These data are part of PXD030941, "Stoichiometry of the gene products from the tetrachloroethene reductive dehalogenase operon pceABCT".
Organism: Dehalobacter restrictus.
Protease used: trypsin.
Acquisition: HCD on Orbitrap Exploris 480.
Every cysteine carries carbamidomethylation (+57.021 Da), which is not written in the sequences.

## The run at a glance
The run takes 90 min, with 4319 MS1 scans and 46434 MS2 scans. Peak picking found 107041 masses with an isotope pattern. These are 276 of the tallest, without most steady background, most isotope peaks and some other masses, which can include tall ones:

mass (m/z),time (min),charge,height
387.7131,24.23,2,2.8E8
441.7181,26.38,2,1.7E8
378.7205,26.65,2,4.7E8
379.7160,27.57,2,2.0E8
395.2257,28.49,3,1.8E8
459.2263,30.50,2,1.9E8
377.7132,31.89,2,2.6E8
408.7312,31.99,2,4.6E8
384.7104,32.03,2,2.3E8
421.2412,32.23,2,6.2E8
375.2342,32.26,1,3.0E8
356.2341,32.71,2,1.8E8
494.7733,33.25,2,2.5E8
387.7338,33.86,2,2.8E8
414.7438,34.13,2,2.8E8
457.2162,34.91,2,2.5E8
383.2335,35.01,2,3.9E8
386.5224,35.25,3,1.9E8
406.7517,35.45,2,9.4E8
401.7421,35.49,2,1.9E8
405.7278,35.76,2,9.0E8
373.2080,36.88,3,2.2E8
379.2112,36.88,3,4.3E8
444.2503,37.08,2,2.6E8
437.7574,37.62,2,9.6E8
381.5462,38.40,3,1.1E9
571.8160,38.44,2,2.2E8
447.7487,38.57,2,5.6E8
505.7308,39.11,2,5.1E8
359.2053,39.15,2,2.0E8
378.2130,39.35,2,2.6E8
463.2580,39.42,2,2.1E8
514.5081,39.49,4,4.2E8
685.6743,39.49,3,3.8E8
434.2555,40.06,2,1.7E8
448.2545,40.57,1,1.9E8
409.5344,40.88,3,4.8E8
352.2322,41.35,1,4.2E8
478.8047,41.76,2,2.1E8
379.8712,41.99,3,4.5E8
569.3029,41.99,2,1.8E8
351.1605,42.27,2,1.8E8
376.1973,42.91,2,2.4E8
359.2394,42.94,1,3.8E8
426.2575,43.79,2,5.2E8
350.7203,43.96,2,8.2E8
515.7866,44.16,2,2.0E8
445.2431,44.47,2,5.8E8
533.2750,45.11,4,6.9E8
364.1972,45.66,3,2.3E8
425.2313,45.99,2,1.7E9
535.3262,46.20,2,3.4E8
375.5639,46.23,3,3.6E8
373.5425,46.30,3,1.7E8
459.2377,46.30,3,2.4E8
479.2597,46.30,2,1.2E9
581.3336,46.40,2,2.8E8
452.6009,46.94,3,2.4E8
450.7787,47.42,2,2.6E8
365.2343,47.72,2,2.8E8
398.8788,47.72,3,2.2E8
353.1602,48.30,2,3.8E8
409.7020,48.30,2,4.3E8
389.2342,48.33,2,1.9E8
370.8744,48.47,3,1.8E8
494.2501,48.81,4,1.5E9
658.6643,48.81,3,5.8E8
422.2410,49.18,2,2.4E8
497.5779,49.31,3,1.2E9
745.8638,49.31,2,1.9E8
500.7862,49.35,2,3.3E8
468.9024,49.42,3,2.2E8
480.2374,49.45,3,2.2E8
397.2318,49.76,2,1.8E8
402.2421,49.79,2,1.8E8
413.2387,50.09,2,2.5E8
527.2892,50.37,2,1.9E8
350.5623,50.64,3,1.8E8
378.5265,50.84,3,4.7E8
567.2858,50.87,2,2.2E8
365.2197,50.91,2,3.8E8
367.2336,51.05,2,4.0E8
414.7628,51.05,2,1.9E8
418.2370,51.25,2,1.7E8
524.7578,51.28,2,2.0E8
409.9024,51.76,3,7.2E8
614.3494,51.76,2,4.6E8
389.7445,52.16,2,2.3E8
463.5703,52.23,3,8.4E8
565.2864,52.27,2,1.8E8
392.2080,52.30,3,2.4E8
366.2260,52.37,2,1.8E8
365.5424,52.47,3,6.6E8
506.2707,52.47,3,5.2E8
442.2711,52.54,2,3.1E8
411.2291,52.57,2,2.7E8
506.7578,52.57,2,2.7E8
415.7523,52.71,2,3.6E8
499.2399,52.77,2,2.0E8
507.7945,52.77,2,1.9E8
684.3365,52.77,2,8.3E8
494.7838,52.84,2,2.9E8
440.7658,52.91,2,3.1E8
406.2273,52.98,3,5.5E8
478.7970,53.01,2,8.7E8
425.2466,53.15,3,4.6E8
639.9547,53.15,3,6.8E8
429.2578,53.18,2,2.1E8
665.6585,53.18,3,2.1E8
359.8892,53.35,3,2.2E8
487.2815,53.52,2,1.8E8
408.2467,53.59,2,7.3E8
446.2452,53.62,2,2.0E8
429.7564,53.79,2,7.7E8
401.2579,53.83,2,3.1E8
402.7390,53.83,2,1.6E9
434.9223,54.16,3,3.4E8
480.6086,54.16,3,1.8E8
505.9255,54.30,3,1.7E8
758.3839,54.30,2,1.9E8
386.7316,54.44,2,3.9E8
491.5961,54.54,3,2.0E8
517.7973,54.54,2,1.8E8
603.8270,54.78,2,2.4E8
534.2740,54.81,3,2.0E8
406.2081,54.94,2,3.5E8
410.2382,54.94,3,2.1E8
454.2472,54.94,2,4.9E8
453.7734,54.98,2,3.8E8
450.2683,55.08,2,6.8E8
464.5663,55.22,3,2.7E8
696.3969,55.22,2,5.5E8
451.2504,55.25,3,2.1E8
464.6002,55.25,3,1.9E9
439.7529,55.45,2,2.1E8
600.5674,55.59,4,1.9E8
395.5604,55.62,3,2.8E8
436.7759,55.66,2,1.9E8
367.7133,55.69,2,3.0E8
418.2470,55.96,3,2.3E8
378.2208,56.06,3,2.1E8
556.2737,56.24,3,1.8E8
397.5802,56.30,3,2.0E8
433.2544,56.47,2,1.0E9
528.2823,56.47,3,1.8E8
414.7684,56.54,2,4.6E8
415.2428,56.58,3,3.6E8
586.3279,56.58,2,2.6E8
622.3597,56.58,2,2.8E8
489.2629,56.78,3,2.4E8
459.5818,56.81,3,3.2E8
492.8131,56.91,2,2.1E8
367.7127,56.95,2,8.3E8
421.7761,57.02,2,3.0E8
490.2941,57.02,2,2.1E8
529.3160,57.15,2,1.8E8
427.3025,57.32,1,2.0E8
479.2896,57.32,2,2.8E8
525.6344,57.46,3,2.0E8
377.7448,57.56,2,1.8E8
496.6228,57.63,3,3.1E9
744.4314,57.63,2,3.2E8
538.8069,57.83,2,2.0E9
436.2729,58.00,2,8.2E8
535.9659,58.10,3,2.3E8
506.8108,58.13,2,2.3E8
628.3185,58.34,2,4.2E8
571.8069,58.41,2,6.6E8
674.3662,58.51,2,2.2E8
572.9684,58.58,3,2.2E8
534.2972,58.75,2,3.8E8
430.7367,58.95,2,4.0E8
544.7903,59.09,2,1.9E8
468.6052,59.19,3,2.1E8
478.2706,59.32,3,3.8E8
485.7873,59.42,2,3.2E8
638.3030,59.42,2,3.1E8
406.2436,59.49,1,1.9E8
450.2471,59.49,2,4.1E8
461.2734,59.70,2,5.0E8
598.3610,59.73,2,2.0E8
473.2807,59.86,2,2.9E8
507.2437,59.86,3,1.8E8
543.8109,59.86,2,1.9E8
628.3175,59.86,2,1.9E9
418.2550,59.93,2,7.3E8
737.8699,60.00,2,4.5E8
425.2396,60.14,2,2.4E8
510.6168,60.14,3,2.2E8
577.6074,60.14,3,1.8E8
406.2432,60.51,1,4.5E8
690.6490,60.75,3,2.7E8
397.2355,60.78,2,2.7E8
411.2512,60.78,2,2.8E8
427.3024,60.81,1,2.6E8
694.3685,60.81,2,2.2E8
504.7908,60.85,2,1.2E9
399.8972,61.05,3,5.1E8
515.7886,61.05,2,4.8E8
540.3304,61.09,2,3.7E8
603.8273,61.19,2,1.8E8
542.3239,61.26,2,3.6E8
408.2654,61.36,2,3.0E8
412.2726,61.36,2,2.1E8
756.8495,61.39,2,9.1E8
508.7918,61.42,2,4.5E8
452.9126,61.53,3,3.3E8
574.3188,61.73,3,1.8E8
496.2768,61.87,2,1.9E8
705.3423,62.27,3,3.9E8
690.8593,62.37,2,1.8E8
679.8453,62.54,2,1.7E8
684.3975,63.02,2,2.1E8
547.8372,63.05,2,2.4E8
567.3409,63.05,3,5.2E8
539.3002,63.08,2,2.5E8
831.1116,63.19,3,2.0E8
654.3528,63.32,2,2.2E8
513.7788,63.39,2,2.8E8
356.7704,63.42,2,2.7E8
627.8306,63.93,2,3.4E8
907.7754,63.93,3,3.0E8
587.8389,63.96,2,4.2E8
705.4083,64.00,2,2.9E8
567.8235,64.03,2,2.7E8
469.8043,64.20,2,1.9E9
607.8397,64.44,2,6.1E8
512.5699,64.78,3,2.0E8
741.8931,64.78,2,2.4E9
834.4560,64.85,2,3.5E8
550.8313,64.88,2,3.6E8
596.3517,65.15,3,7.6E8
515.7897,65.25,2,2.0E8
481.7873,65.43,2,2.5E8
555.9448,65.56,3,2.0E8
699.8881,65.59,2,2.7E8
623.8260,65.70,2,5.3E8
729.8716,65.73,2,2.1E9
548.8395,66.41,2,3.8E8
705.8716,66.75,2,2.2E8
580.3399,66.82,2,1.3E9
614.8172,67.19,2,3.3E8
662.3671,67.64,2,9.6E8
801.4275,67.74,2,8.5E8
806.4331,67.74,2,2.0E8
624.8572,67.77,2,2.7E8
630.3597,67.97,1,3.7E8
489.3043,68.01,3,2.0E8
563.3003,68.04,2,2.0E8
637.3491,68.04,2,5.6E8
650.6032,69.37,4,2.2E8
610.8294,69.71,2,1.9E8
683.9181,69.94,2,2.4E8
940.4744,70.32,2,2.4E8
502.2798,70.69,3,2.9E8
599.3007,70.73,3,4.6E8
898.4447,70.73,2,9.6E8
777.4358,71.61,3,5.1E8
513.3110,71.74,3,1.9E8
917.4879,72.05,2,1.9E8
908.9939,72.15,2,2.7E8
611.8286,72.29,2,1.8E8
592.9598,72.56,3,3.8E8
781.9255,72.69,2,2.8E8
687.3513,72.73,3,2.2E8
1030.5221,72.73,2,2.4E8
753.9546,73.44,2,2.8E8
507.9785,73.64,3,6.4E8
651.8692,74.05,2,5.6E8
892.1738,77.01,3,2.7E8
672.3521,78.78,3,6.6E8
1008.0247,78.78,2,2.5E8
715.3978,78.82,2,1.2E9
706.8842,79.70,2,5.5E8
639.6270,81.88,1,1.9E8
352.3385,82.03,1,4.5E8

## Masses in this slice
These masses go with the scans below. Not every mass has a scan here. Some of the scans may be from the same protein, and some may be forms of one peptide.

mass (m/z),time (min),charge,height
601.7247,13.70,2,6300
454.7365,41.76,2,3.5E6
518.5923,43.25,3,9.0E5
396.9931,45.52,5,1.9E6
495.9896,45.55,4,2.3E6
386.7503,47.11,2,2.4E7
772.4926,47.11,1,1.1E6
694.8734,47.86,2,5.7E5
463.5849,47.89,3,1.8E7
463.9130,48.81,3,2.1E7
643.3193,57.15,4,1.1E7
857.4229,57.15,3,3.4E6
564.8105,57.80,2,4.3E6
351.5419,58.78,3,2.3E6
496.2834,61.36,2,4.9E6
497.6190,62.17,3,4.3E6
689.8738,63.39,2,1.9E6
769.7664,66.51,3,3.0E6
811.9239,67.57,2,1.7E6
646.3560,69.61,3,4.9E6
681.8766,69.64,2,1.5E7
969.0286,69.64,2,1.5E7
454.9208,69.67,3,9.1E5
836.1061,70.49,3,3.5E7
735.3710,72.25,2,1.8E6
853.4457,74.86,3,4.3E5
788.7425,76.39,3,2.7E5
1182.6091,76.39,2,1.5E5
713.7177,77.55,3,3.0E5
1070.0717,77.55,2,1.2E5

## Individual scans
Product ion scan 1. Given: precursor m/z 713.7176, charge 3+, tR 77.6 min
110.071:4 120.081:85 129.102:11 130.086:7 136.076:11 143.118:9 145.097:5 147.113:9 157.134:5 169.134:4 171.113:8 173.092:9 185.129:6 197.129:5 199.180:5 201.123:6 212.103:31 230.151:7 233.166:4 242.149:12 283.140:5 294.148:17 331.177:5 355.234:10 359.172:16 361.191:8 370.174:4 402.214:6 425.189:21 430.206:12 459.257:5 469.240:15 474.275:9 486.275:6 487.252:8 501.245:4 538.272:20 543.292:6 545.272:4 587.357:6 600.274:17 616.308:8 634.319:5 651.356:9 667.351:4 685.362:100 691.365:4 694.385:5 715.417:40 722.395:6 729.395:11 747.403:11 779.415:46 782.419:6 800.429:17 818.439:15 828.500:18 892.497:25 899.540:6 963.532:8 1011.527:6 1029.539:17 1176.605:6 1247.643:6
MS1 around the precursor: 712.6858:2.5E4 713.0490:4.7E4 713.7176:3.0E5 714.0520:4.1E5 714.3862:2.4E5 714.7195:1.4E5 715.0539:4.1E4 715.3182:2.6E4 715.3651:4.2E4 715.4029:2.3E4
Peptide: ATGTGVFIAPNFALGAILMM[Oxidation]K
Match confidence: 0.95
Protein: 4-hydroxy-tetrahydrodipicolinate reductase (dapB, A0A857DHI2)
Ions assigned: 120.081 imm F, 129.102 y1-H2O, 130.086 y1-NH3, 143.118 internal LG-CO, 145.097 a2, 147.113 y1, 157.134 internal IA-CO, 171.113 internal LG, 173.092 b2, 185.129 internal IA, 212.103 b3-H2O, 230.151 y2-CH4SO, 242.149 internal ALG, 283.140 internal APN, 294.148 y2, 355.234 internal LGAI, 359.172 internal PNF, 361.191 y3-CH4SO, 370.174 b5-H2O, 425.189 y3, 430.206 internal APNF, 459.257 a6, 469.240 b6-H2O, 474.275 y4-CH4SO, 487.252 b6, 538.272 y4, 543.292 internal PNFAL, 587.357 y5-CH4SO, 616.308 b7-H2O, 634.319 b7, 651.356 y5, 715.417 y7-CH4SO, 722.395 y6, 729.395 b8-H2O, 747.403 b8, 779.415 y7, 800.429 b9-H2O, 818.439 b9, 828.500 y8-CH4SO, 892.497 y8, 899.540 y9-CH4SO, 963.532 y9, 1011.527 b11-H2O, 1029.539 b11, 1176.605 b12, 1247.643 b13

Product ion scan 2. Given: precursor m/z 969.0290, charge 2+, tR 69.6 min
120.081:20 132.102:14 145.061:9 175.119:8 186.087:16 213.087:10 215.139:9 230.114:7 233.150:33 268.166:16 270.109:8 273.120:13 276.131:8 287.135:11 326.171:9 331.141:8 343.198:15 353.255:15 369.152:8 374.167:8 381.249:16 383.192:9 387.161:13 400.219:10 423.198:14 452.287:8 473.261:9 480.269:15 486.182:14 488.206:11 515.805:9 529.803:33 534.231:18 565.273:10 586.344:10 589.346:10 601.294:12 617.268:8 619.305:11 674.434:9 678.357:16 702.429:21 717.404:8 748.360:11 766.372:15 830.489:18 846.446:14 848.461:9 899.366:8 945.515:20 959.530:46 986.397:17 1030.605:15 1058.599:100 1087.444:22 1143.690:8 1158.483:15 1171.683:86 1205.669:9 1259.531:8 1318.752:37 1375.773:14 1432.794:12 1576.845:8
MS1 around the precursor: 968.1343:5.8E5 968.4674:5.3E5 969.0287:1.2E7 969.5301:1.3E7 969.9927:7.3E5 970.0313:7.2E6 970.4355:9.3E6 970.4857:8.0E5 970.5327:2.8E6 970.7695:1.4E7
Peptide: LPGLIAHQEVIFGGSGQTL
Match confidence: 0.99
Protein: 4-hydroxy-tetrahydrodipicolinate reductase (dapB, A0A857DHI2)
Ions assigned: 120.081 imm F, 132.102 y1, 145.061 internal GS, 186.087 internal GQ, 215.139 y2-H2O, 230.114 internal QT, 233.150 y2, 268.166 b3, 273.120 internal SGQ, 287.135 internal GQT, 343.198 y3-H2O, 353.255 a4, 374.167 internal SGQT, 381.249 b4, 400.219 y4-H2O, 452.287 internal PGLIA, 480.269 b9(2+), 529.803 b10(2+), 586.344 b11(2+), 589.346 internal PGLIAH, 601.294 y7-H2O, 619.305 y7, 674.434 a7, 702.429 b7, 748.360 y8-H2O, 766.372 y8, 830.489 b8, 959.530 b9, 1030.605 a10, 1058.599 b10, 1143.690 a11, 1171.683 b11, 1318.752 b12, 1375.773 b13, 1432.794 b14, 1576.845 b16

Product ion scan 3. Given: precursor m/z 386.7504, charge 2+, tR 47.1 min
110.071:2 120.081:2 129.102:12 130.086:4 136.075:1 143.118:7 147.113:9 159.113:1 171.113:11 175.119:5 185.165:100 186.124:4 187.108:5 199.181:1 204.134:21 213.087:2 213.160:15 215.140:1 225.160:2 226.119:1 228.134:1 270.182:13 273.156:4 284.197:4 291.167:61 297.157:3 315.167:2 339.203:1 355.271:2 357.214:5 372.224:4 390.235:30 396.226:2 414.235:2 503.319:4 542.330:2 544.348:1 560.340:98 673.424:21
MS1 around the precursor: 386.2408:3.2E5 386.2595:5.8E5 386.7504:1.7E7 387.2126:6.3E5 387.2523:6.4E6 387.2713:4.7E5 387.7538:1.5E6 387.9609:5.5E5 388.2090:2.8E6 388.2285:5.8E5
Peptide: VIGIVSGK
Match confidence: 0.99
Ions assigned: 129.102 y1-H2O, 130.086 y1-NH3, 143.118 internal IG-CO, 147.113 y1, 171.113 internal IG, 185.165 a2, 186.124 y2-H2O, 187.108 y2-NH3, 204.134 y2, 213.160 b2, 270.182 b3, 273.156 y3-H2O, 284.197 internal IGI, 291.167 y3, 357.214 internal GIVS, 372.224 y4-H2O, 390.235 y4, 503.319 y5, 542.330 y6-H2O, 560.340 y6, 673.424 y7

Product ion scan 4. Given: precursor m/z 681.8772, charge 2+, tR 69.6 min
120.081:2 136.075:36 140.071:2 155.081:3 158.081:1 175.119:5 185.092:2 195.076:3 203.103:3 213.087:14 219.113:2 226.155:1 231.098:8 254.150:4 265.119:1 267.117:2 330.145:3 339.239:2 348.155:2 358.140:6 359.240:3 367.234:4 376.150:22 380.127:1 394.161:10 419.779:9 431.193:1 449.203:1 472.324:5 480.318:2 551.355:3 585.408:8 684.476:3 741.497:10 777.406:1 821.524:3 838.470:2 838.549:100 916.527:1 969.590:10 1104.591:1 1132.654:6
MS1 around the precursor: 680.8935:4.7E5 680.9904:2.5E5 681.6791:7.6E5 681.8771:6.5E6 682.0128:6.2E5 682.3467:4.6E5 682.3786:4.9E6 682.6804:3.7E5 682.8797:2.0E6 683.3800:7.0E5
Peptide: ETYMPGVILAIR
Match confidence: 0.99
Protein: 4-hydroxy-tetrahydrodipicolinate reductase (dapB, A0A857DHI2)
Ions assigned: 136.075 imm Y, 155.081 internal PG, 175.119 y1, 203.103 a2, 213.087 b2-H2O, 231.098 b2, 254.150 internal PGV, 265.119 internal TY, 359.240 y3, 367.234 internal PGVI, 376.150 b3-H2O, 394.161 b3, 419.779 y8(2+), 472.324 y4, 480.318 internal PGVIL, 551.355 internal PGVILA, 585.408 y5, 684.476 y6, 741.497 y7, 821.524 y8-NH3, 838.549 y8, 969.590 y9, 1132.654 y10

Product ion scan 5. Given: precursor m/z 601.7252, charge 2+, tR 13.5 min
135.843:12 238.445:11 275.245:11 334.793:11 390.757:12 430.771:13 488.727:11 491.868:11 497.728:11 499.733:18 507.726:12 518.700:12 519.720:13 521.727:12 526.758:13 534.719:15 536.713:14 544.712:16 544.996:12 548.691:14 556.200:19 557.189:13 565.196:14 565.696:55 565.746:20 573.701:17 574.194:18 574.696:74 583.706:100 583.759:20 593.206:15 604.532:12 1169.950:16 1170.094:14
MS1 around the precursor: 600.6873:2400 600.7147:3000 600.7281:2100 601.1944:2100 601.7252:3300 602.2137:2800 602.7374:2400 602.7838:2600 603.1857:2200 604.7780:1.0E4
Peptide: unknown

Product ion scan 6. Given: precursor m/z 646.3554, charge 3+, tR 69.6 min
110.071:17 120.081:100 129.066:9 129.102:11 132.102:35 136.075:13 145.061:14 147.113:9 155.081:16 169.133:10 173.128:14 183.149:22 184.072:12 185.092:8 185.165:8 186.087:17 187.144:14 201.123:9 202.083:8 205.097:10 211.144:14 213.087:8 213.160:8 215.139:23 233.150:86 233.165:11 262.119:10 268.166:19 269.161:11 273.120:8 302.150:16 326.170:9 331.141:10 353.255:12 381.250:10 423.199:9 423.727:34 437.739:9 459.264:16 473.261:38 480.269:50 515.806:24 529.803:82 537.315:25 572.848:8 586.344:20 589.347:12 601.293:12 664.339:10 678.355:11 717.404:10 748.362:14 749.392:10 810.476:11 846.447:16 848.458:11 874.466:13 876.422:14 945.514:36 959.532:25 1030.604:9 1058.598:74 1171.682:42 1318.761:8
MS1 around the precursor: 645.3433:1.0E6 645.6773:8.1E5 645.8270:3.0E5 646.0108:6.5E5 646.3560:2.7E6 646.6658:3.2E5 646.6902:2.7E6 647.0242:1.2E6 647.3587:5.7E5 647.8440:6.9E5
Same neutral mass as scan 2, at another charge and at about the same time. Shared peaks include that scan's b9(2+), b10, b10(2+), b11, b11(2+), b12, y1 and y2.
Peptide: LPGLIAHQEVIFGGSGQTL
Match confidence: 0.99
Protein: 4-hydroxy-tetrahydrodipicolinate reductase (dapB, A0A857DHI2)
Ions assigned: 110.071 imm H, 120.081 imm F, 132.102 y1, 145.061 internal GS, 155.081 internal PG, 183.149 a2, 184.072 internal GGS-H2O, 185.165 internal VI-CO, 186.087 internal GQ, 202.083 internal GGS, 205.097 internal FG, 211.144 b2, 213.160 internal VI, 215.139 y2-H2O, 233.150 y2, 262.119 internal FGG, 268.166 b3, 273.120 internal SGQ, 353.255 a4, 381.250 b4, 480.269 b9(2+), 529.803 b10(2+), 586.344 b11(2+), 589.347 internal PGLIAH, 601.293 y7-H2O, 748.362 y8-H2O, 959.532 b9, 1030.604 a10, 1058.598 b10, 1171.682 b11, 1318.761 b12

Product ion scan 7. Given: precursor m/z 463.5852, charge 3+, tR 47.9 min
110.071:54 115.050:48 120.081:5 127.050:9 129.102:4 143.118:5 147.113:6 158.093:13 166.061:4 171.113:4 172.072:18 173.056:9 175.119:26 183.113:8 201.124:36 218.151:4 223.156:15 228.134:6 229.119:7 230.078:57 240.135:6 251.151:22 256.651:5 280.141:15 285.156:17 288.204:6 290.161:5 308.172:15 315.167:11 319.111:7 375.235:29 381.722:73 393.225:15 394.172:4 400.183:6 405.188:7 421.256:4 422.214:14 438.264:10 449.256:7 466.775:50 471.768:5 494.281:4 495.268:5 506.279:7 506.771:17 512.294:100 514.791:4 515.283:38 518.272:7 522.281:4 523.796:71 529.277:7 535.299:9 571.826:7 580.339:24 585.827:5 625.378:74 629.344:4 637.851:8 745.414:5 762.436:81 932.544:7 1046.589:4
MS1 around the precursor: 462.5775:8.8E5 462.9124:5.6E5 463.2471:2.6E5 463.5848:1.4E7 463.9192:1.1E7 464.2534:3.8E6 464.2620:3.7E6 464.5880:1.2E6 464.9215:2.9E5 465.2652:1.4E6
Peptide: GGDLNGIHIHSIR
Match confidence: 0.99
Protein: 4-hydroxy-tetrahydrodipicolinate reductase (dapB, A0A857DHI2)
Ions assigned: 110.071 imm H, 115.050 b2, 143.118 internal GI-CO, 158.093 y1-NH3, 171.113 internal GI, 172.072 internal NG, 173.056 internal GD, 175.119 y1, 183.113 internal SI-H2O, 201.124 internal SI, 223.156 internal IH-CO, 228.134 internal LN, 229.119 internal DL, 230.078 b3, 251.151 internal IH, 256.651 y4(2+), 285.156 internal LNG, 288.204 y2, 308.172 internal GIH, 375.235 y3, 381.722 y6(2+), 400.183 internal GDLN, 421.256 internal GIHI, 422.214 internal NGIH, 438.264 y7(2+), 466.775 y8(2+), 494.281 y4-H2O, 495.268 y4-NH3, 512.294 y4, 514.791 y9-H2O(2+), 515.283 y9-NH3(2+), 523.796 y9(2+), 571.826 y10-NH3(2+), 580.339 y10(2+), 625.378 y5, 629.344 y11-NH3(2+), 637.851 y11(2+), 745.414 y6-NH3, 762.436 y6, 932.544 y8, 1046.589 y9

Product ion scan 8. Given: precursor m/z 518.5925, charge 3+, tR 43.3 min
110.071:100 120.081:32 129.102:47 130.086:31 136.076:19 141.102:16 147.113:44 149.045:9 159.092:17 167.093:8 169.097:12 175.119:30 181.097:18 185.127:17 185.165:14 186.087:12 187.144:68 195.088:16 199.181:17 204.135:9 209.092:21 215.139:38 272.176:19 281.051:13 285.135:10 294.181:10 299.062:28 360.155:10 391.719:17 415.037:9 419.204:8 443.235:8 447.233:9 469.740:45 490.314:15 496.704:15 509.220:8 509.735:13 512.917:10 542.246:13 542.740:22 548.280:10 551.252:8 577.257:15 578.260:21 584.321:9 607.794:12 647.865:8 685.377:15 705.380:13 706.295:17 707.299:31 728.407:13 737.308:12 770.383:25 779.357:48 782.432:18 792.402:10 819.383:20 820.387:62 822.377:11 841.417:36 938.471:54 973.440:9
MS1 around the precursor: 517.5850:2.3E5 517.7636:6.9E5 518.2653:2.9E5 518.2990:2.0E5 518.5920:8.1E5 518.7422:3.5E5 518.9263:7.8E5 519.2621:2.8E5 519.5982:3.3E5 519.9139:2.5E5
Peptide: EPIIQGHPNEYEK
Match confidence: 0.90
Protein: 4-hydroxy-tetrahydrodipicolinate reductase (dapB, A0A857DHI2)
Ions assigned: 110.071 imm H, 129.102 y1-H2O, 130.086 y1-NH3, 136.076 imm Y, 147.113 y1, 209.092 b2-H2O, 512.917 parent-NH3(3+), 542.246 y9-H2O(2+), 542.740 y9-NH3(2+), 551.252 y9(2+), 607.794 y10(2+), 779.357 y6, 973.440 y8

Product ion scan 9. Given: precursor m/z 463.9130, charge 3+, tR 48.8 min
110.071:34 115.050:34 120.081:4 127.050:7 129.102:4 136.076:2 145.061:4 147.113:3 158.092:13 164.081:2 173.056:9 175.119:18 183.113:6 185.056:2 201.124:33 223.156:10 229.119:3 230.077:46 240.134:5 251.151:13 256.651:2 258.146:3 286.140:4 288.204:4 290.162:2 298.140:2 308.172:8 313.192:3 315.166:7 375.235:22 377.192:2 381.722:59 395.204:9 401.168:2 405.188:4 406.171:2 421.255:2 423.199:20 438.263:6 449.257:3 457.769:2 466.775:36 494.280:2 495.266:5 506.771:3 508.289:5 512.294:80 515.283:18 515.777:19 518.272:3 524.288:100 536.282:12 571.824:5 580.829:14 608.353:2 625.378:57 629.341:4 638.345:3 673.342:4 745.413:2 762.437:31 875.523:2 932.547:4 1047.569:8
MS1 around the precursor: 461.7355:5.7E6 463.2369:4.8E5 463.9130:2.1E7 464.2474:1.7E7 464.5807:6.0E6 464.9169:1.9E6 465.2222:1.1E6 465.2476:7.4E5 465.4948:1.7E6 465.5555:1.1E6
Against scan 7, the neutral mass is about 0.98 Da heavier. The peaks in common include scan 7's y4, y4(2+), y5, y6, y6(2+), y7(2+), y8 and y8(2+). Shifted by that mass, divided by the ion's charge: scan 7's y9 to 1047.569, y9(2+) to 524.288, y10(2+) to 580.829, y11(2+) to 638.345.
Peptide: GGDLN[Deamidated]GIHIHSIR
Match confidence: 0.99
Protein: 4-hydroxy-tetrahydrodipicolinate reductase (dapB, A0A857DHI2)
Ions assigned: 110.071 imm H, 115.050 b2, 145.061 internal GD-CO, 158.092 y1-NH3, 173.056 internal GD, 175.119 y1, 183.113 internal SI-H2O, 201.124 internal SI, 223.156 internal IH-CO, 229.119 internal DL, 230.077 b3, 251.151 internal IH, 256.651 y4(2+), 286.140 internal GDL, 288.204 y2, 308.172 internal GIH, 313.192 y5(2+), 375.235 y3, 381.722 y6(2+), 401.168 internal GDLN[Deamidated], 421.255 internal GIHI, 423.199 internal N[Deamidated]GIH, 438.263 y7(2+), 457.769 y8-H2O(2+), 466.775 y8(2+), 494.280 y4-H2O, 495.266 y4-NH3, 512.294 y4, 515.283 y9-H2O(2+), 515.777 y9-NH3(2+), 524.288 y9(2+), 571.824 y10-H2O(2+), 580.829 y10(2+), 608.353 y5-NH3, 625.378 y5, 629.341 y11-H2O(2+), 638.345 y11(2+), 745.413 y6-NH3, 762.437 y6, 875.523 y7, 932.547 y8, 1047.569 y9

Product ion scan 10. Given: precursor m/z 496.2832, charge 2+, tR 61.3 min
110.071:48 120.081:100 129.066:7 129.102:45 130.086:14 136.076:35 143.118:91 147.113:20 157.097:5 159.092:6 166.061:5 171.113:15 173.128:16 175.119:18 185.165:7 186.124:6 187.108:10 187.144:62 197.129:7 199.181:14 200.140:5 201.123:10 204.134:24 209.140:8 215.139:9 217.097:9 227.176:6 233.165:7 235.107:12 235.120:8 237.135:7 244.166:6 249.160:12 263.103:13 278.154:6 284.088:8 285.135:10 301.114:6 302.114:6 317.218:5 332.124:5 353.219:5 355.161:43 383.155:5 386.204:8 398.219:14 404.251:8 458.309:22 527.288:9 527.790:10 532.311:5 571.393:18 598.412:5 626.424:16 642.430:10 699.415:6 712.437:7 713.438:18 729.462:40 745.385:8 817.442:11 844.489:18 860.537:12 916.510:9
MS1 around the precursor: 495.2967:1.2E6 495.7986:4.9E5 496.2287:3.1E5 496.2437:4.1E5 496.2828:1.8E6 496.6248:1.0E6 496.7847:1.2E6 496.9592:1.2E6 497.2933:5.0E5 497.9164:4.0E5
Peptide: FDSALGLIR
Match confidence: 0.99
Protein: RNA polymerase factor sigma-54 (rpoN, A0A857DJ15)
Ions assigned: 120.081 imm F, 175.119 y1, 235.107 a2, 263.103 b2, 332.124 b3-H2O, 458.309 y4, 571.393 y5, 642.430 y6, 712.437 y7-NH3, 729.462 y7, 817.442 b8, 844.489 y8
Apparently also in the isolation window: GILFHVDAVQSLGK, charge 3, m/z 495.28; its peaks: 147.113 y1, 171.113 b2, 204.134 y2, 317.218 y3, 404.251 y4, 532.311 y5, 916.510 y9

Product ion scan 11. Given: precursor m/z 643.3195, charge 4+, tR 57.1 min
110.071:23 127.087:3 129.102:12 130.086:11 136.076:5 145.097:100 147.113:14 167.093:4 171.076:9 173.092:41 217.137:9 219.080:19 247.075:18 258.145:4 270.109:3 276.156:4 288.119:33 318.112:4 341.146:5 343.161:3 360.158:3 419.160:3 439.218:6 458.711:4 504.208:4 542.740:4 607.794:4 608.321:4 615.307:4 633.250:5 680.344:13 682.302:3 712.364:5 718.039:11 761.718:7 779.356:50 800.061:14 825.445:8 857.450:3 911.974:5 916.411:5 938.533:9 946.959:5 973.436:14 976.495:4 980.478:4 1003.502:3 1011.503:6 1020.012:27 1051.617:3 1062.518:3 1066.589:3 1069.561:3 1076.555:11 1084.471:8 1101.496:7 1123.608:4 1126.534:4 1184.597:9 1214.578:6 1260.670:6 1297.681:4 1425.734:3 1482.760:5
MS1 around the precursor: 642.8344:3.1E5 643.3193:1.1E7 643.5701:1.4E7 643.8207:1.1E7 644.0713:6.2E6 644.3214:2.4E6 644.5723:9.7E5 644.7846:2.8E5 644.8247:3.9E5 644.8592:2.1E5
Relative to scan 8, this peptide measures about 1016.49 Da heavier. Recurring here: that scan's y1, y6, y8 and y10(2+).
Peptide: TADMISEIREPIIQGHPNEYEK
Match confidence: 0.99
Protein: 4-hydroxy-tetrahydrodipicolinate reductase (dapB, A0A857DHI2)
Ions assigned: 110.071 imm H, 129.102 y1-H2O, 130.086 y1-NH3, 136.076 imm Y, 145.097 a2, 147.113 y1, 173.092 b2, 219.080 internal DM-CO, 247.075 internal DM, 258.145 y2-H2O, 270.109 b3-H2O, 276.156 y2, 288.119 b3, 318.112 internal ADM, 341.146 internal PNE, 360.158 internal DMI, 419.160 b4, 439.218 y3, 458.711 y7(2+), 504.208 internal PNEY, 542.740 y9-NH3(2+), 607.794 y10(2+), 608.321 y15(3+), 633.250 internal PNEYE, 680.344 y17(3+), 682.302 y5, 718.039 y18(3+), 761.718 y19(3+), 779.356 y6, 800.061 y20(3+), 911.974 y15(2+), 916.411 y7, 973.436 y8, 976.495 y16(2+), 1011.503 y17-NH3(2+), 1020.012 y17(2+), 1076.555 y18(2+), 1084.471 y9-NH3, 1101.496 y9, 1214.578 y10

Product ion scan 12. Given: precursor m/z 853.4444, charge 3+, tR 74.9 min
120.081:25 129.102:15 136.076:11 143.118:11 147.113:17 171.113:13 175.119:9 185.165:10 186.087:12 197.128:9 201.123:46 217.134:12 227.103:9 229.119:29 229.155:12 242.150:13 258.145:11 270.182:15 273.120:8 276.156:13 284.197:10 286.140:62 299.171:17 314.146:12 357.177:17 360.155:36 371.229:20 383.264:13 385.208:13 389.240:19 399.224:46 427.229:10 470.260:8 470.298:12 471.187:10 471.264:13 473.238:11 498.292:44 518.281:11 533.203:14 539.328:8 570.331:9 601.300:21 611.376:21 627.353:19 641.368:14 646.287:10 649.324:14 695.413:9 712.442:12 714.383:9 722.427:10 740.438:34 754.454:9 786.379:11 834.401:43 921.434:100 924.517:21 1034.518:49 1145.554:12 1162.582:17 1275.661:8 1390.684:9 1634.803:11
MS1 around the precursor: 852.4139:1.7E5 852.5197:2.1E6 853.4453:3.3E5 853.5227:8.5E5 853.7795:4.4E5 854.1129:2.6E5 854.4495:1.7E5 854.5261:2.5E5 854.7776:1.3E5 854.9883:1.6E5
Peptide: DIGLVLGQQPFDLQISGQMEIEK
Match confidence: 0.99
Protein: 4-hydroxy-tetrahydrodipicolinate reductase (dapB, A0A857DHI2)
Ions assigned: 120.081 imm F, 129.102 y1-H2O, 143.118 internal IG-CO, 147.113 y1, 171.113 internal IG, 186.087 internal GQ, 201.123 a2, 229.119 b2, 242.150 internal LQ, 258.145 a3, 270.182 internal GLV, 273.120 internal SGQ, 276.156 y2, 284.197 internal IGL, 286.140 b3, 299.171 internal LGQ, 314.146 internal GQQ, 357.177 internal DLQ, 360.155 internal PFD, 371.229 y3-H2O, 383.264 internal IGLV, 389.240 y3, 399.224 b4, 427.229 internal LGQQ, 470.260 internal DLQI, 470.298 a5, 473.238 internal PFDL, 498.292 b5, 518.281 y4, 601.300 internal PFDLQ, 611.376 b6, 649.324 y5, 714.383 internal PFDLQI, 834.401 y7, 921.434 y8, 924.517 b9, 1034.518 y9, 1145.554 y10-NH3, 1162.582 y10, 1275.661 y11, 1390.684 y12, 1634.803 y14

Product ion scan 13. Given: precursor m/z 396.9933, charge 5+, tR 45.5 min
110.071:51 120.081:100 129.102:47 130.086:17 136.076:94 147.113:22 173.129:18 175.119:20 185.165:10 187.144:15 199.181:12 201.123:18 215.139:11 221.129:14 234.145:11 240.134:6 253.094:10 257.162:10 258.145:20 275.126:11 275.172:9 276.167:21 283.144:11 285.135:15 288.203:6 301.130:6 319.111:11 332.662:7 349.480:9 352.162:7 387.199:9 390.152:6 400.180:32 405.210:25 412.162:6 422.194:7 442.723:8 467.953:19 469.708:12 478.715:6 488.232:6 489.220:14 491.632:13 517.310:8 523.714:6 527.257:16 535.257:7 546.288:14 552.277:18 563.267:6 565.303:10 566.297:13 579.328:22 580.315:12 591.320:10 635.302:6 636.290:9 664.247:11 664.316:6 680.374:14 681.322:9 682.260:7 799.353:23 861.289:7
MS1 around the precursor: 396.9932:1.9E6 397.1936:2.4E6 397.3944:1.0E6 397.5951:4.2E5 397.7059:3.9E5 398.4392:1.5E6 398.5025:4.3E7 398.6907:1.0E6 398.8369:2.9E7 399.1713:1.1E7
Peptide: YFHHVDIIEYHHDQK
Match confidence: 0.99
Protein: 4-hydroxy-tetrahydrodipicolinate reductase (dapB, A0A857DHI2)
Ions assigned: 110.071 imm H, 120.081 imm F, 129.102 y1-H2O, 130.086 y1-NH3, 136.076 imm Y, 147.113 y1, 253.094 internal HD, 257.162 y2-H2O, 258.145 y2-NH3, 275.126 internal HH, 275.172 y2, 283.144 a2, 285.135 internal FH, 301.130 internal YH, 332.662 y5(2+), 352.162 internal HVD, 390.152 internal HHD, 400.180 b6(2+), 422.194 internal FHH, 469.708 y7-H2O(2+), 478.715 y7(2+), 489.220 internal HHVD, 527.257 y4, 535.257 y8(2+), 664.316 y5, 799.353 b6
Apparently also in the isolation window: TKEEFFETR, charge 3, m/z 396.20; its peaks: 175.119 y1, 276.167 y2, 405.210 y3, 488.232 b4, 552.277 y4, 635.302 b5

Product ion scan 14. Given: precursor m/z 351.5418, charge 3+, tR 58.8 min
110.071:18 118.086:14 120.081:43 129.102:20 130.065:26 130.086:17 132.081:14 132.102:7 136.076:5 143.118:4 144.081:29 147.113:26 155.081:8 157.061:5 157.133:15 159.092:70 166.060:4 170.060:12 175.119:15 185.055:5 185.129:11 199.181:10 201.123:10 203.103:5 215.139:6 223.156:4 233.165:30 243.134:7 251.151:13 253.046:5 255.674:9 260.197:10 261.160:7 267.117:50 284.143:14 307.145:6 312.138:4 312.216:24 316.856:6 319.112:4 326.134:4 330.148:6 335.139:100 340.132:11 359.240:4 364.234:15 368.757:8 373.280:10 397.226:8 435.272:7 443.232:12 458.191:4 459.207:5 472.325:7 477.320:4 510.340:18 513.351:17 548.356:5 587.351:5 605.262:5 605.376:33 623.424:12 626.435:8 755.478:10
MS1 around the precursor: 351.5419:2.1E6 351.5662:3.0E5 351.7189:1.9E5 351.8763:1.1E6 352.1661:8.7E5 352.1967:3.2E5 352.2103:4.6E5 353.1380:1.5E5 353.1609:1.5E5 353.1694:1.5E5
Peptide: NSDILHLLK
Match confidence: 0.99
Protein: 23S rRNA (Guanosine(2251)-2'-O)-methyltransferase RlmB (rlmB, A0A857DGJ7)
Ions assigned: 110.071 imm H, 129.102 y1-H2O, 130.086 y1-NH3, 147.113 y1, 185.055 b2-NH3, 255.674 y4(2+), 260.197 y2, 312.216 y5(2+), 368.757 y6(2+), 373.280 y3, 510.340 y4, 623.424 y5

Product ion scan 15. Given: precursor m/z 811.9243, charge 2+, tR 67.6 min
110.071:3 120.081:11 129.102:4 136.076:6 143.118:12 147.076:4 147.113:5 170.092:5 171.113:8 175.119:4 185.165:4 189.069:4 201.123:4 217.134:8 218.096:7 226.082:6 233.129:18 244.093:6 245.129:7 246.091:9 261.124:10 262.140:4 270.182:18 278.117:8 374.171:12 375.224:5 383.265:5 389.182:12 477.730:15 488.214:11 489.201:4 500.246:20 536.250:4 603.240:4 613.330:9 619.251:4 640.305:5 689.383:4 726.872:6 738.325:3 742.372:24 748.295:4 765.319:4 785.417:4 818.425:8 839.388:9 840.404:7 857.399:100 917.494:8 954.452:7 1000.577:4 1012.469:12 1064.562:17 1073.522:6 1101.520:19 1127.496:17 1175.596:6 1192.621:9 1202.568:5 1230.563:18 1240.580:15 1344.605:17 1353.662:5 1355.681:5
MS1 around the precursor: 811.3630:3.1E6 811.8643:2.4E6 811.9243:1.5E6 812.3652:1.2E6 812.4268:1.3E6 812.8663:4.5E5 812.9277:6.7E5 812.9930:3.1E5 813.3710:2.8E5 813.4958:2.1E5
Peptide: GIPYQFVENTVLDK
Match confidence: 0.99
Protein: 23S rRNA (Guanosine(2251)-2'-O)-methyltransferase RlmB (rlmB, A0A857DGJ7)
Ions assigned: 120.081 imm F, 129.102 y1-H2O, 136.076 imm Y, 143.118 a2, 147.113 y1, 171.113 b2, 262.140 y2, 375.224 y3, 689.383 y6, 726.872 y12(2+), 818.425 y7, 917.494 y8, 1064.562 y9, 1175.596 y10-NH3, 1192.621 y10, 1355.681 y11

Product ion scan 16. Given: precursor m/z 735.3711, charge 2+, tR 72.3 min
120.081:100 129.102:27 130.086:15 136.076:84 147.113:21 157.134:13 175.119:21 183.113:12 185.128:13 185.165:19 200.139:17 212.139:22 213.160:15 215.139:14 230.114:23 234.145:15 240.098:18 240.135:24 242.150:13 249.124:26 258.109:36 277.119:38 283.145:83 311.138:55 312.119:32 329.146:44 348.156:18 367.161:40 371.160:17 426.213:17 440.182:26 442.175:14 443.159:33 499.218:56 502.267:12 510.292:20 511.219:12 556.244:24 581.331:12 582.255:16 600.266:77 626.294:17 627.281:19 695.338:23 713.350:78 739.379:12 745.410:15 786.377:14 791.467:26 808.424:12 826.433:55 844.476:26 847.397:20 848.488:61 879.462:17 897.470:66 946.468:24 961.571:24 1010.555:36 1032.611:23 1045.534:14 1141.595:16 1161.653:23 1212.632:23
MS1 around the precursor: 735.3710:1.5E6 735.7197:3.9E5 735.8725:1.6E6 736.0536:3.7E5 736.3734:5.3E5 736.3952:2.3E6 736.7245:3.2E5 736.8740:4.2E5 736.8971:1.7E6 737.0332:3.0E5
Peptide: not identified

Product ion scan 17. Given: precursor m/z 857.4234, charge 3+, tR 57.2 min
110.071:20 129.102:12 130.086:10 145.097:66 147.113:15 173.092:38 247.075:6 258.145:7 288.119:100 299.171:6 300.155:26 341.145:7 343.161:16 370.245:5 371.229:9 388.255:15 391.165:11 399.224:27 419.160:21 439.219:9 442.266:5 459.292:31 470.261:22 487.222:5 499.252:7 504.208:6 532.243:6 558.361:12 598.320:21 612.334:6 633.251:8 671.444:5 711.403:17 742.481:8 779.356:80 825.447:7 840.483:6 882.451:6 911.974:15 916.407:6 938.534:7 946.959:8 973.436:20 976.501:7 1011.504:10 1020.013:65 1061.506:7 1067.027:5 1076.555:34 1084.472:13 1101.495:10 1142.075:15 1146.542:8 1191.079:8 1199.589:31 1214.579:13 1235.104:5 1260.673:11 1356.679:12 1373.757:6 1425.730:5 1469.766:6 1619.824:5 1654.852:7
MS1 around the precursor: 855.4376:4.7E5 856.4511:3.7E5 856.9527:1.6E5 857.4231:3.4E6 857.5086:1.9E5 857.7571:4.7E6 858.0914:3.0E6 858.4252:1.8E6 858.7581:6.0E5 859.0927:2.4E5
The same neutral mass as scan 11, at another charge and at about the same time. Shared peaks include scan 11's y7, y8, y9, y10, y15(2+), y16(2+), y17(2+) and y18(2+).
Peptide: TADMISEIREPIIQGHPNEYEK
Match confidence: 0.99
Protein: 4-hydroxy-tetrahydrodipicolinate reductase (dapB, A0A857DHI2)
Ions assigned: 110.071 imm H, 129.102 y1-H2O, 130.086 y1-NH3, 145.097 a2, 147.113 y1, 173.092 b2, 247.075 internal DM, 258.145 y2-H2O, 288.119 b3, 299.171 internal IQG, 341.145 internal PNE, 391.165 a4, 419.160 b4, 439.219 y3, 487.222 y8(2+), 504.208 internal PNEY, 532.243 b5, 633.251 internal PNEYE, 779.356 y6, 911.974 y15(2+), 916.407 y7, 973.436 y8, 976.501 y16(2+), 1011.504 y17-NH3(2+), 1020.013 y17(2+), 1076.555 y18(2+), 1084.472 y9-NH3, 1101.495 y9, 1142.075 y19(2+), 1146.542 b10, 1191.079 y20-NH3(2+), 1199.589 y20(2+), 1214.579 y10, 1235.104 y21(2+), 1356.679 b12, 1469.766 b13, 1654.852 b15

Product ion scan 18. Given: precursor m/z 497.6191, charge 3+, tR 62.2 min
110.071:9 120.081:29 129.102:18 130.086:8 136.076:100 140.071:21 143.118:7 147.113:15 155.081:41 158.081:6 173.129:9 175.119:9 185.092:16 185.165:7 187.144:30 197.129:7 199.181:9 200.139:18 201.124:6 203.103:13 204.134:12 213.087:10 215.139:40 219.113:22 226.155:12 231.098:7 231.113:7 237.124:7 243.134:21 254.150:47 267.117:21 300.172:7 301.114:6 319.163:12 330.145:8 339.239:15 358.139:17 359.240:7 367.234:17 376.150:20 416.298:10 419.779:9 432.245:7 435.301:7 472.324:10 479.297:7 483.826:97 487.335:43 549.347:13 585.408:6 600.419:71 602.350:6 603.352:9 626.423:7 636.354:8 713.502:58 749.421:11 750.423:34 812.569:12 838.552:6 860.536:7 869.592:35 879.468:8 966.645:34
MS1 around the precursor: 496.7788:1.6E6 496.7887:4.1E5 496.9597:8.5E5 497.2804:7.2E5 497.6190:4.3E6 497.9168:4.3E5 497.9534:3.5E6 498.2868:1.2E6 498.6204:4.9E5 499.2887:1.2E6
Compared with scan 4, this peptide measures about 128.10 Da heavier. Recurring here: that scan's b2. Shifted by that mass: scan 4's y3 to 487.335 (y4 here), y4 to 600.419 (y5 here), y5 to 713.502 (y6 here), y6 to 812.569 (y7 here), y7 to 869.592 (y8 here).
Peptide: ETYMPGVILAIRK
Match confidence: 0.99
Protein: 4-hydroxy-tetrahydrodipicolinate reductase (dapB, A0A857DHI2)
Ions assigned: 129.102 y1-H2O, 130.086 y1-NH3, 136.076 imm Y, 147.113 y1, 155.081 internal PG, 200.139 y3-NH3(2+), 203.103 a2, 213.087 b2-H2O, 231.098 b2, 254.150 internal PGV, 367.234 internal PGVI, 376.150 b3-H2O, 416.298 y3, 435.301 y8(2+), 483.826 y9(2+), 487.335 y4, 549.347 y10(2+), 600.419 y5, 713.502 y6, 812.569 y7, 869.592 y8, 966.645 y9

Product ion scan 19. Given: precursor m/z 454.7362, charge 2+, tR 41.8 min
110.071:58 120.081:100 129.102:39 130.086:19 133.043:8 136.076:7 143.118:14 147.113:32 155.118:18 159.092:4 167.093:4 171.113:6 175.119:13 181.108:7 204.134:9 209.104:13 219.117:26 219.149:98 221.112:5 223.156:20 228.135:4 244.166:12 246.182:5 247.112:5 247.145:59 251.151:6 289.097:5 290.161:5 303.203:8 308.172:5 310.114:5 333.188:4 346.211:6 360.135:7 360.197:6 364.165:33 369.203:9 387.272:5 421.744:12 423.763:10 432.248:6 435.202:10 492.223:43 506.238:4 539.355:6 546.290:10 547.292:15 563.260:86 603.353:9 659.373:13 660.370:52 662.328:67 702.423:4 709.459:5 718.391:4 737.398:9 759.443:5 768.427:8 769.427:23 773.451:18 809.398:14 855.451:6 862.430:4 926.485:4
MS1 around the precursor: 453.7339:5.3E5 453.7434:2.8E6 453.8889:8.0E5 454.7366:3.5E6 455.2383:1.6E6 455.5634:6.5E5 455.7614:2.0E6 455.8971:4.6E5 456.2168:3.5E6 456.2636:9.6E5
Peptide: VFVAGACGK
Match confidence: 0.99
Protein: 4-hydroxy-tetrahydrodipicolinate reductase (dapB, A0A857DHI2)
Ions assigned: 120.081 imm F, 129.102 y1-H2O, 130.086 y1-NH3, 133.043 imm C(cam), 143.118 internal VA-CO, 147.113 y1, 171.113 internal VA, 204.134 y2, 219.149 a2, 228.135 internal VAG, 247.145 b2, 289.097 internal GAC, 346.211 b3, 360.135 internal AGAC, 364.165 y3, 435.202 y4, 492.223 y5, 563.260 y6, 662.328 y7, 809.398 y8
Apparently also in the isolation window: VSDHAHLVEAMR, charge 3, m/z 455.56; its peaks: 175.119 y1, 506.238 y4, 718.391 y6, 855.451 y7, 926.485 y8

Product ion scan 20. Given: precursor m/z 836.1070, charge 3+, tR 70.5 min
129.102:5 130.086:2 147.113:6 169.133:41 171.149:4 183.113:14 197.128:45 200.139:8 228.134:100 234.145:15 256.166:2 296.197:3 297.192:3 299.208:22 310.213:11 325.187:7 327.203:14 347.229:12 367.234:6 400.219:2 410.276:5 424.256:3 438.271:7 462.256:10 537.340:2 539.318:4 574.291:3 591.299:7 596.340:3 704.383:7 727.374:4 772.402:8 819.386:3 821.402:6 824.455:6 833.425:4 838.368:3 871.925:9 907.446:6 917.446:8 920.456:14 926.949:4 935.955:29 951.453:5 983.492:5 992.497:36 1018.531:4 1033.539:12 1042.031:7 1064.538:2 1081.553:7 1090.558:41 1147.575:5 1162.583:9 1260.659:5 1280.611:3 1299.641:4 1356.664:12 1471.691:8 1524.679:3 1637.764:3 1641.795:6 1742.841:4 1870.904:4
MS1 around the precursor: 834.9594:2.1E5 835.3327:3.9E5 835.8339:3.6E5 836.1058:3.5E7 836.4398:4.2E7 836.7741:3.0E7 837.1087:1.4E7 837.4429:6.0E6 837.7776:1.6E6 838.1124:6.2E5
Peptide: AGVVPVIGATGLDGHEISELEDLSK
Match confidence: 0.99
Protein: 4-hydroxy-tetrahydrodipicolinate reductase (dapB, A0A857DHI2)
Ions assigned: 129.102 y1-H2O, 130.086 y1-NH3, 147.113 y1, 169.133 internal VP-CO, 197.128 internal VP, 200.139 a3, 228.134 b3, 234.145 y2, 256.166 internal GVV, 296.197 internal VVP, 299.208 a4, 310.213 internal PVI, 327.203 b4, 347.229 y3, 367.234 internal PVIG, 424.256 b5, 438.271 internal PVIGA, 462.256 y4, 539.318 internal PVIGAT, 591.299 y5, 704.383 y6, 821.402 y15(2+), 833.425 y7, 871.925 y16(2+), 907.446 y17(2+), 920.456 y8, 926.949 y18-H2O(2+), 935.955 y18(2+), 983.492 y19-H2O(2+), 992.497 y19(2+), 1033.539 y9, 1042.031 y20(2+), 1081.553 y21-H2O(2+), 1090.558 y21(2+), 1162.583 y10, 1299.641 y11, 1356.664 y12, 1471.691 y13, 1641.795 y15, 1742.841 y16, 1870.904 y18

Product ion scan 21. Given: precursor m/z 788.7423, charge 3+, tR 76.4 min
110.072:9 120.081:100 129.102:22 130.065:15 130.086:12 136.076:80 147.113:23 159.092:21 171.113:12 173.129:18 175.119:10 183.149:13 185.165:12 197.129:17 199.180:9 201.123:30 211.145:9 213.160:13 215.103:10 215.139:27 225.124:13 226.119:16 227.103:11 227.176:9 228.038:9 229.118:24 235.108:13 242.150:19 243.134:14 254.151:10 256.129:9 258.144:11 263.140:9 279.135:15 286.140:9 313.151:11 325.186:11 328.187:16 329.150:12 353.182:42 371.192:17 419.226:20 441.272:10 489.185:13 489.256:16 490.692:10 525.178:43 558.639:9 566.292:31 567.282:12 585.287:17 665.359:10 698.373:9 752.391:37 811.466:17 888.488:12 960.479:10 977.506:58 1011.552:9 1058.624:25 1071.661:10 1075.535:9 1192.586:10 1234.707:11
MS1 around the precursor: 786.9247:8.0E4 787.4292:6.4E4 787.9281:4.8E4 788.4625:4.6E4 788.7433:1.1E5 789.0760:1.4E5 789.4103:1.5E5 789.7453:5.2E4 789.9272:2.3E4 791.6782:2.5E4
Peptide: ELQVDILVDFTNPQSVFSNAK
Match confidence: 0.99
Protein: 4-hydroxy-tetrahydrodipicolinate reductase (dapB, A0A857DHI2)
Ions assigned: 120.081 imm F, 129.102 y1-H2O, 130.086 y1-NH3, 147.113 y1, 185.165 internal LV-CO, 199.180 internal IL-CO, 201.123 y2-NH3, 213.160 internal LV, 215.103 internal VD, 215.139 a2, 225.124 b2-H2O, 226.119 internal PQ, 227.176 internal IL, 229.118 internal DI, 235.108 internal FS, 242.150 internal LQ, 243.134 b2, 313.151 internal TNP, 328.187 internal VDI, 353.182 b3-H2O, 371.192 b3, 419.226 y4, 441.272 internal VDIL, 489.256 y9(2+), 566.292 y5, 567.282 b5-H2O, 585.287 b5, 665.359 y6, 698.373 b6, 752.391 y7, 960.479 y9-NH3, 977.506 y9, 1192.586 y11

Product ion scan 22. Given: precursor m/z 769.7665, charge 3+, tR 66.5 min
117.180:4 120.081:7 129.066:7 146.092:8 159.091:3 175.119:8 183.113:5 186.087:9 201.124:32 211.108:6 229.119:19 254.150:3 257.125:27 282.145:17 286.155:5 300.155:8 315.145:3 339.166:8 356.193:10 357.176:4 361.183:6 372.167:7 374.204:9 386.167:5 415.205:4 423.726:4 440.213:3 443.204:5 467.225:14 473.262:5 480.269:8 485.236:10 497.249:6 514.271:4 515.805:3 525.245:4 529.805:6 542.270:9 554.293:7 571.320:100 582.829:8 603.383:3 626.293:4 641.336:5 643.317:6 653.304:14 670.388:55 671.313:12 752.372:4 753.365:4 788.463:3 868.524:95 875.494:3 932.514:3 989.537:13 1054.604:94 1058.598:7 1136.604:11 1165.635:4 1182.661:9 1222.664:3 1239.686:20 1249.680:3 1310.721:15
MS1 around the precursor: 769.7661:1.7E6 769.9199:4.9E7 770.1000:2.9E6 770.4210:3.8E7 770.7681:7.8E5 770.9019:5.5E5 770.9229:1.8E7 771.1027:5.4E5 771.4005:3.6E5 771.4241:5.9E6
Relative to scan 6, the neutral mass is about 370.23 Da heavier. Recurring here: scan 6's b9(2+), b10 and b10(2+). Shifted by that mass: that scan's y2 to 603.383 (y5 here).
Peptide: LPGLIAHQEVIFGGSGQTLTIR
Match confidence: 0.90
Protein: 4-hydroxy-tetrahydrodipicolinate reductase (dapB, A0A857DHI2)
Ions assigned: 120.081 imm F, 175.119 y1, 480.269 b9(2+), 529.805 b10(2+), 603.383 y5, 788.463 y7, 875.494 y8, 932.514 y9, 989.537 y10, 1058.598 b10, 1136.604 y11, 1249.680 y12
Apparently also in the isolation window: EVAGQWVVVPLGER, charge 2, m/z 769.92; its peaks: 229.119 b2, 300.155 b3, 357.176 b4, 361.183 y3, 485.236 b5, 571.320 y5, 670.388 y6, 671.313 b6, 868.524 y8, 1054.604 y9, 1182.661 y10, 1239.686 y11, 1310.721 y12

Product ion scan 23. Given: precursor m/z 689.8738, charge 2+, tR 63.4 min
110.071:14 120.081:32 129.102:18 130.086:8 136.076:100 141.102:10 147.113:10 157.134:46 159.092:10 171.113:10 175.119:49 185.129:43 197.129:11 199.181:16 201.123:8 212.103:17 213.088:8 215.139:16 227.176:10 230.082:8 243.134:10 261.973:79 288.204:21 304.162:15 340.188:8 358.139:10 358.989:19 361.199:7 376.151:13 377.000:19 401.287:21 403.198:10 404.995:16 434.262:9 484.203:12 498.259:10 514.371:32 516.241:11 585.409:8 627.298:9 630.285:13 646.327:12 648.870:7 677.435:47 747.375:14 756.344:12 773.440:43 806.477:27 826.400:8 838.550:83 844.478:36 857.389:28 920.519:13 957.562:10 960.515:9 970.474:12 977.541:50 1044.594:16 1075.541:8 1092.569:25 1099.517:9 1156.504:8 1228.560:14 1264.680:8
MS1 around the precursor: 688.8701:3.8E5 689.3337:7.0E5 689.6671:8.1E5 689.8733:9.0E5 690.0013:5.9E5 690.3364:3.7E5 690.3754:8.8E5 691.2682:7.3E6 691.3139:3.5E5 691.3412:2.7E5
Relative to scan 4, this peptide measures about 15.99 Da heavier. The peaks in common include scan 4's y1, y5 and y8.
Peptide: ETYM[Oxidation]PGVILAIR
Match confidence: 0.90
Protein: 4-hydroxy-tetrahydrodipicolinate reductase (dapB, A0A857DHI2)
Ions assigned: 136.076 imm Y, 175.119 y1, 213.088 b2-H2O, 288.204 y2, 376.151 b3-H2O, 585.409 y5, 838.550 y8
Apparently also in the isolation window: IGYSIAPLELSSK, charge 2, m/z 689.39; its peaks: 147.113 y1, 171.113 b2, 434.262 y4, 773.440 y7, 844.478 y8, 957.562 y9, 1044.594 y10, 1264.680 y12

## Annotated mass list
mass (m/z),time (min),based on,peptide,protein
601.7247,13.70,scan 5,no label,-
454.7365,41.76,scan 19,VFVAGACGK,dapB
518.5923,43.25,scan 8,EPIIQGHPNEYEK,dapB
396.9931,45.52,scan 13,YFHHVDIIEYHHDQK,dapB
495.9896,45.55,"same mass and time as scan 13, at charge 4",YFHHVDIIEYHHDQK,dapB
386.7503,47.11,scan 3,VIGIVSGK,-
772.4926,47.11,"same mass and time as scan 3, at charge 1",VIGIVSGK,-
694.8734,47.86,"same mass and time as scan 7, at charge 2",GGDLNGIHIHSIR,dapB
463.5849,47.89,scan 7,GGDLNGIHIHSIR,dapB
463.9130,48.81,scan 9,GGDLN[Deamidated]GIHIHSIR,dapB
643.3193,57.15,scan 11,TADMISEIREPIIQGHPNEYEK,dapB
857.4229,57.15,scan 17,TADMISEIREPIIQGHPNEYEK,dapB
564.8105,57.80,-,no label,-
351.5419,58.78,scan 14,NSDILHLLK,rlmB
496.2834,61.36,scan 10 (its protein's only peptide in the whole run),FDSALGLIR,rpoN (rests on one peptide)
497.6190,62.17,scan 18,ETYMPGVILAIRK,dapB
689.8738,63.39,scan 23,ETYM[Oxidation]PGVILAIR,dapB
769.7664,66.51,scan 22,LPGLIAHQEVIFGGSGQTLTIR,dapB
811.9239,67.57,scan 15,GIPYQFVENTVLDK,rlmB
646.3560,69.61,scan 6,LPGLIAHQEVIFGGSGQTL,dapB
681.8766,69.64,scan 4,ETYMPGVILAIR,dapB
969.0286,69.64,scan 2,LPGLIAHQEVIFGGSGQTL,dapB
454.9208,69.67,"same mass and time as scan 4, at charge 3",ETYMPGVILAIR,dapB
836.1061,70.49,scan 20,AGVVPVIGATGLDGHEISELEDLSK,dapB
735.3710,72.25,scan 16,no label,-
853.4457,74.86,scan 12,DIGLVLGQQPFDLQISGQMEIEK,dapB
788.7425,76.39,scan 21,ELQVDILVDFTNPQSVFSNAK,dapB
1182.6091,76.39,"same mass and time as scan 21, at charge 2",ELQVDILVDFTNPQSVFSNAK,dapB
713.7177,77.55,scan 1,ATGTGVFIAPNFALGAILMM[Oxidation]K,dapB
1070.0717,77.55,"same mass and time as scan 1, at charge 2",ATGTGVFIAPNFALGAILMM[Oxidation]K,dapB

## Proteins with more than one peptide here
- Scans 1, 2, 4, 6, 7, 8, 9, 11, 12, 13, 17, 18, 19, 20, 21, 22 and 23: 13 peptides of 4-hydroxy-tetrahydrodipicolinate reductase (dapB, A0A857DHI2). These scans cover residues 6-14, 43-65, 68-88, 93-138, 146-160, 171-192, 198-232 and 239-251 of its 267 residues.
- Scans 14 and 15: 2 peptides of 23S rRNA (Guanosine(2251)-2'-O)-methyltransferase RlmB (rlmB, A0A857DGJ7). These scans cover residues 36-44 and 47-60 of its 245 residues.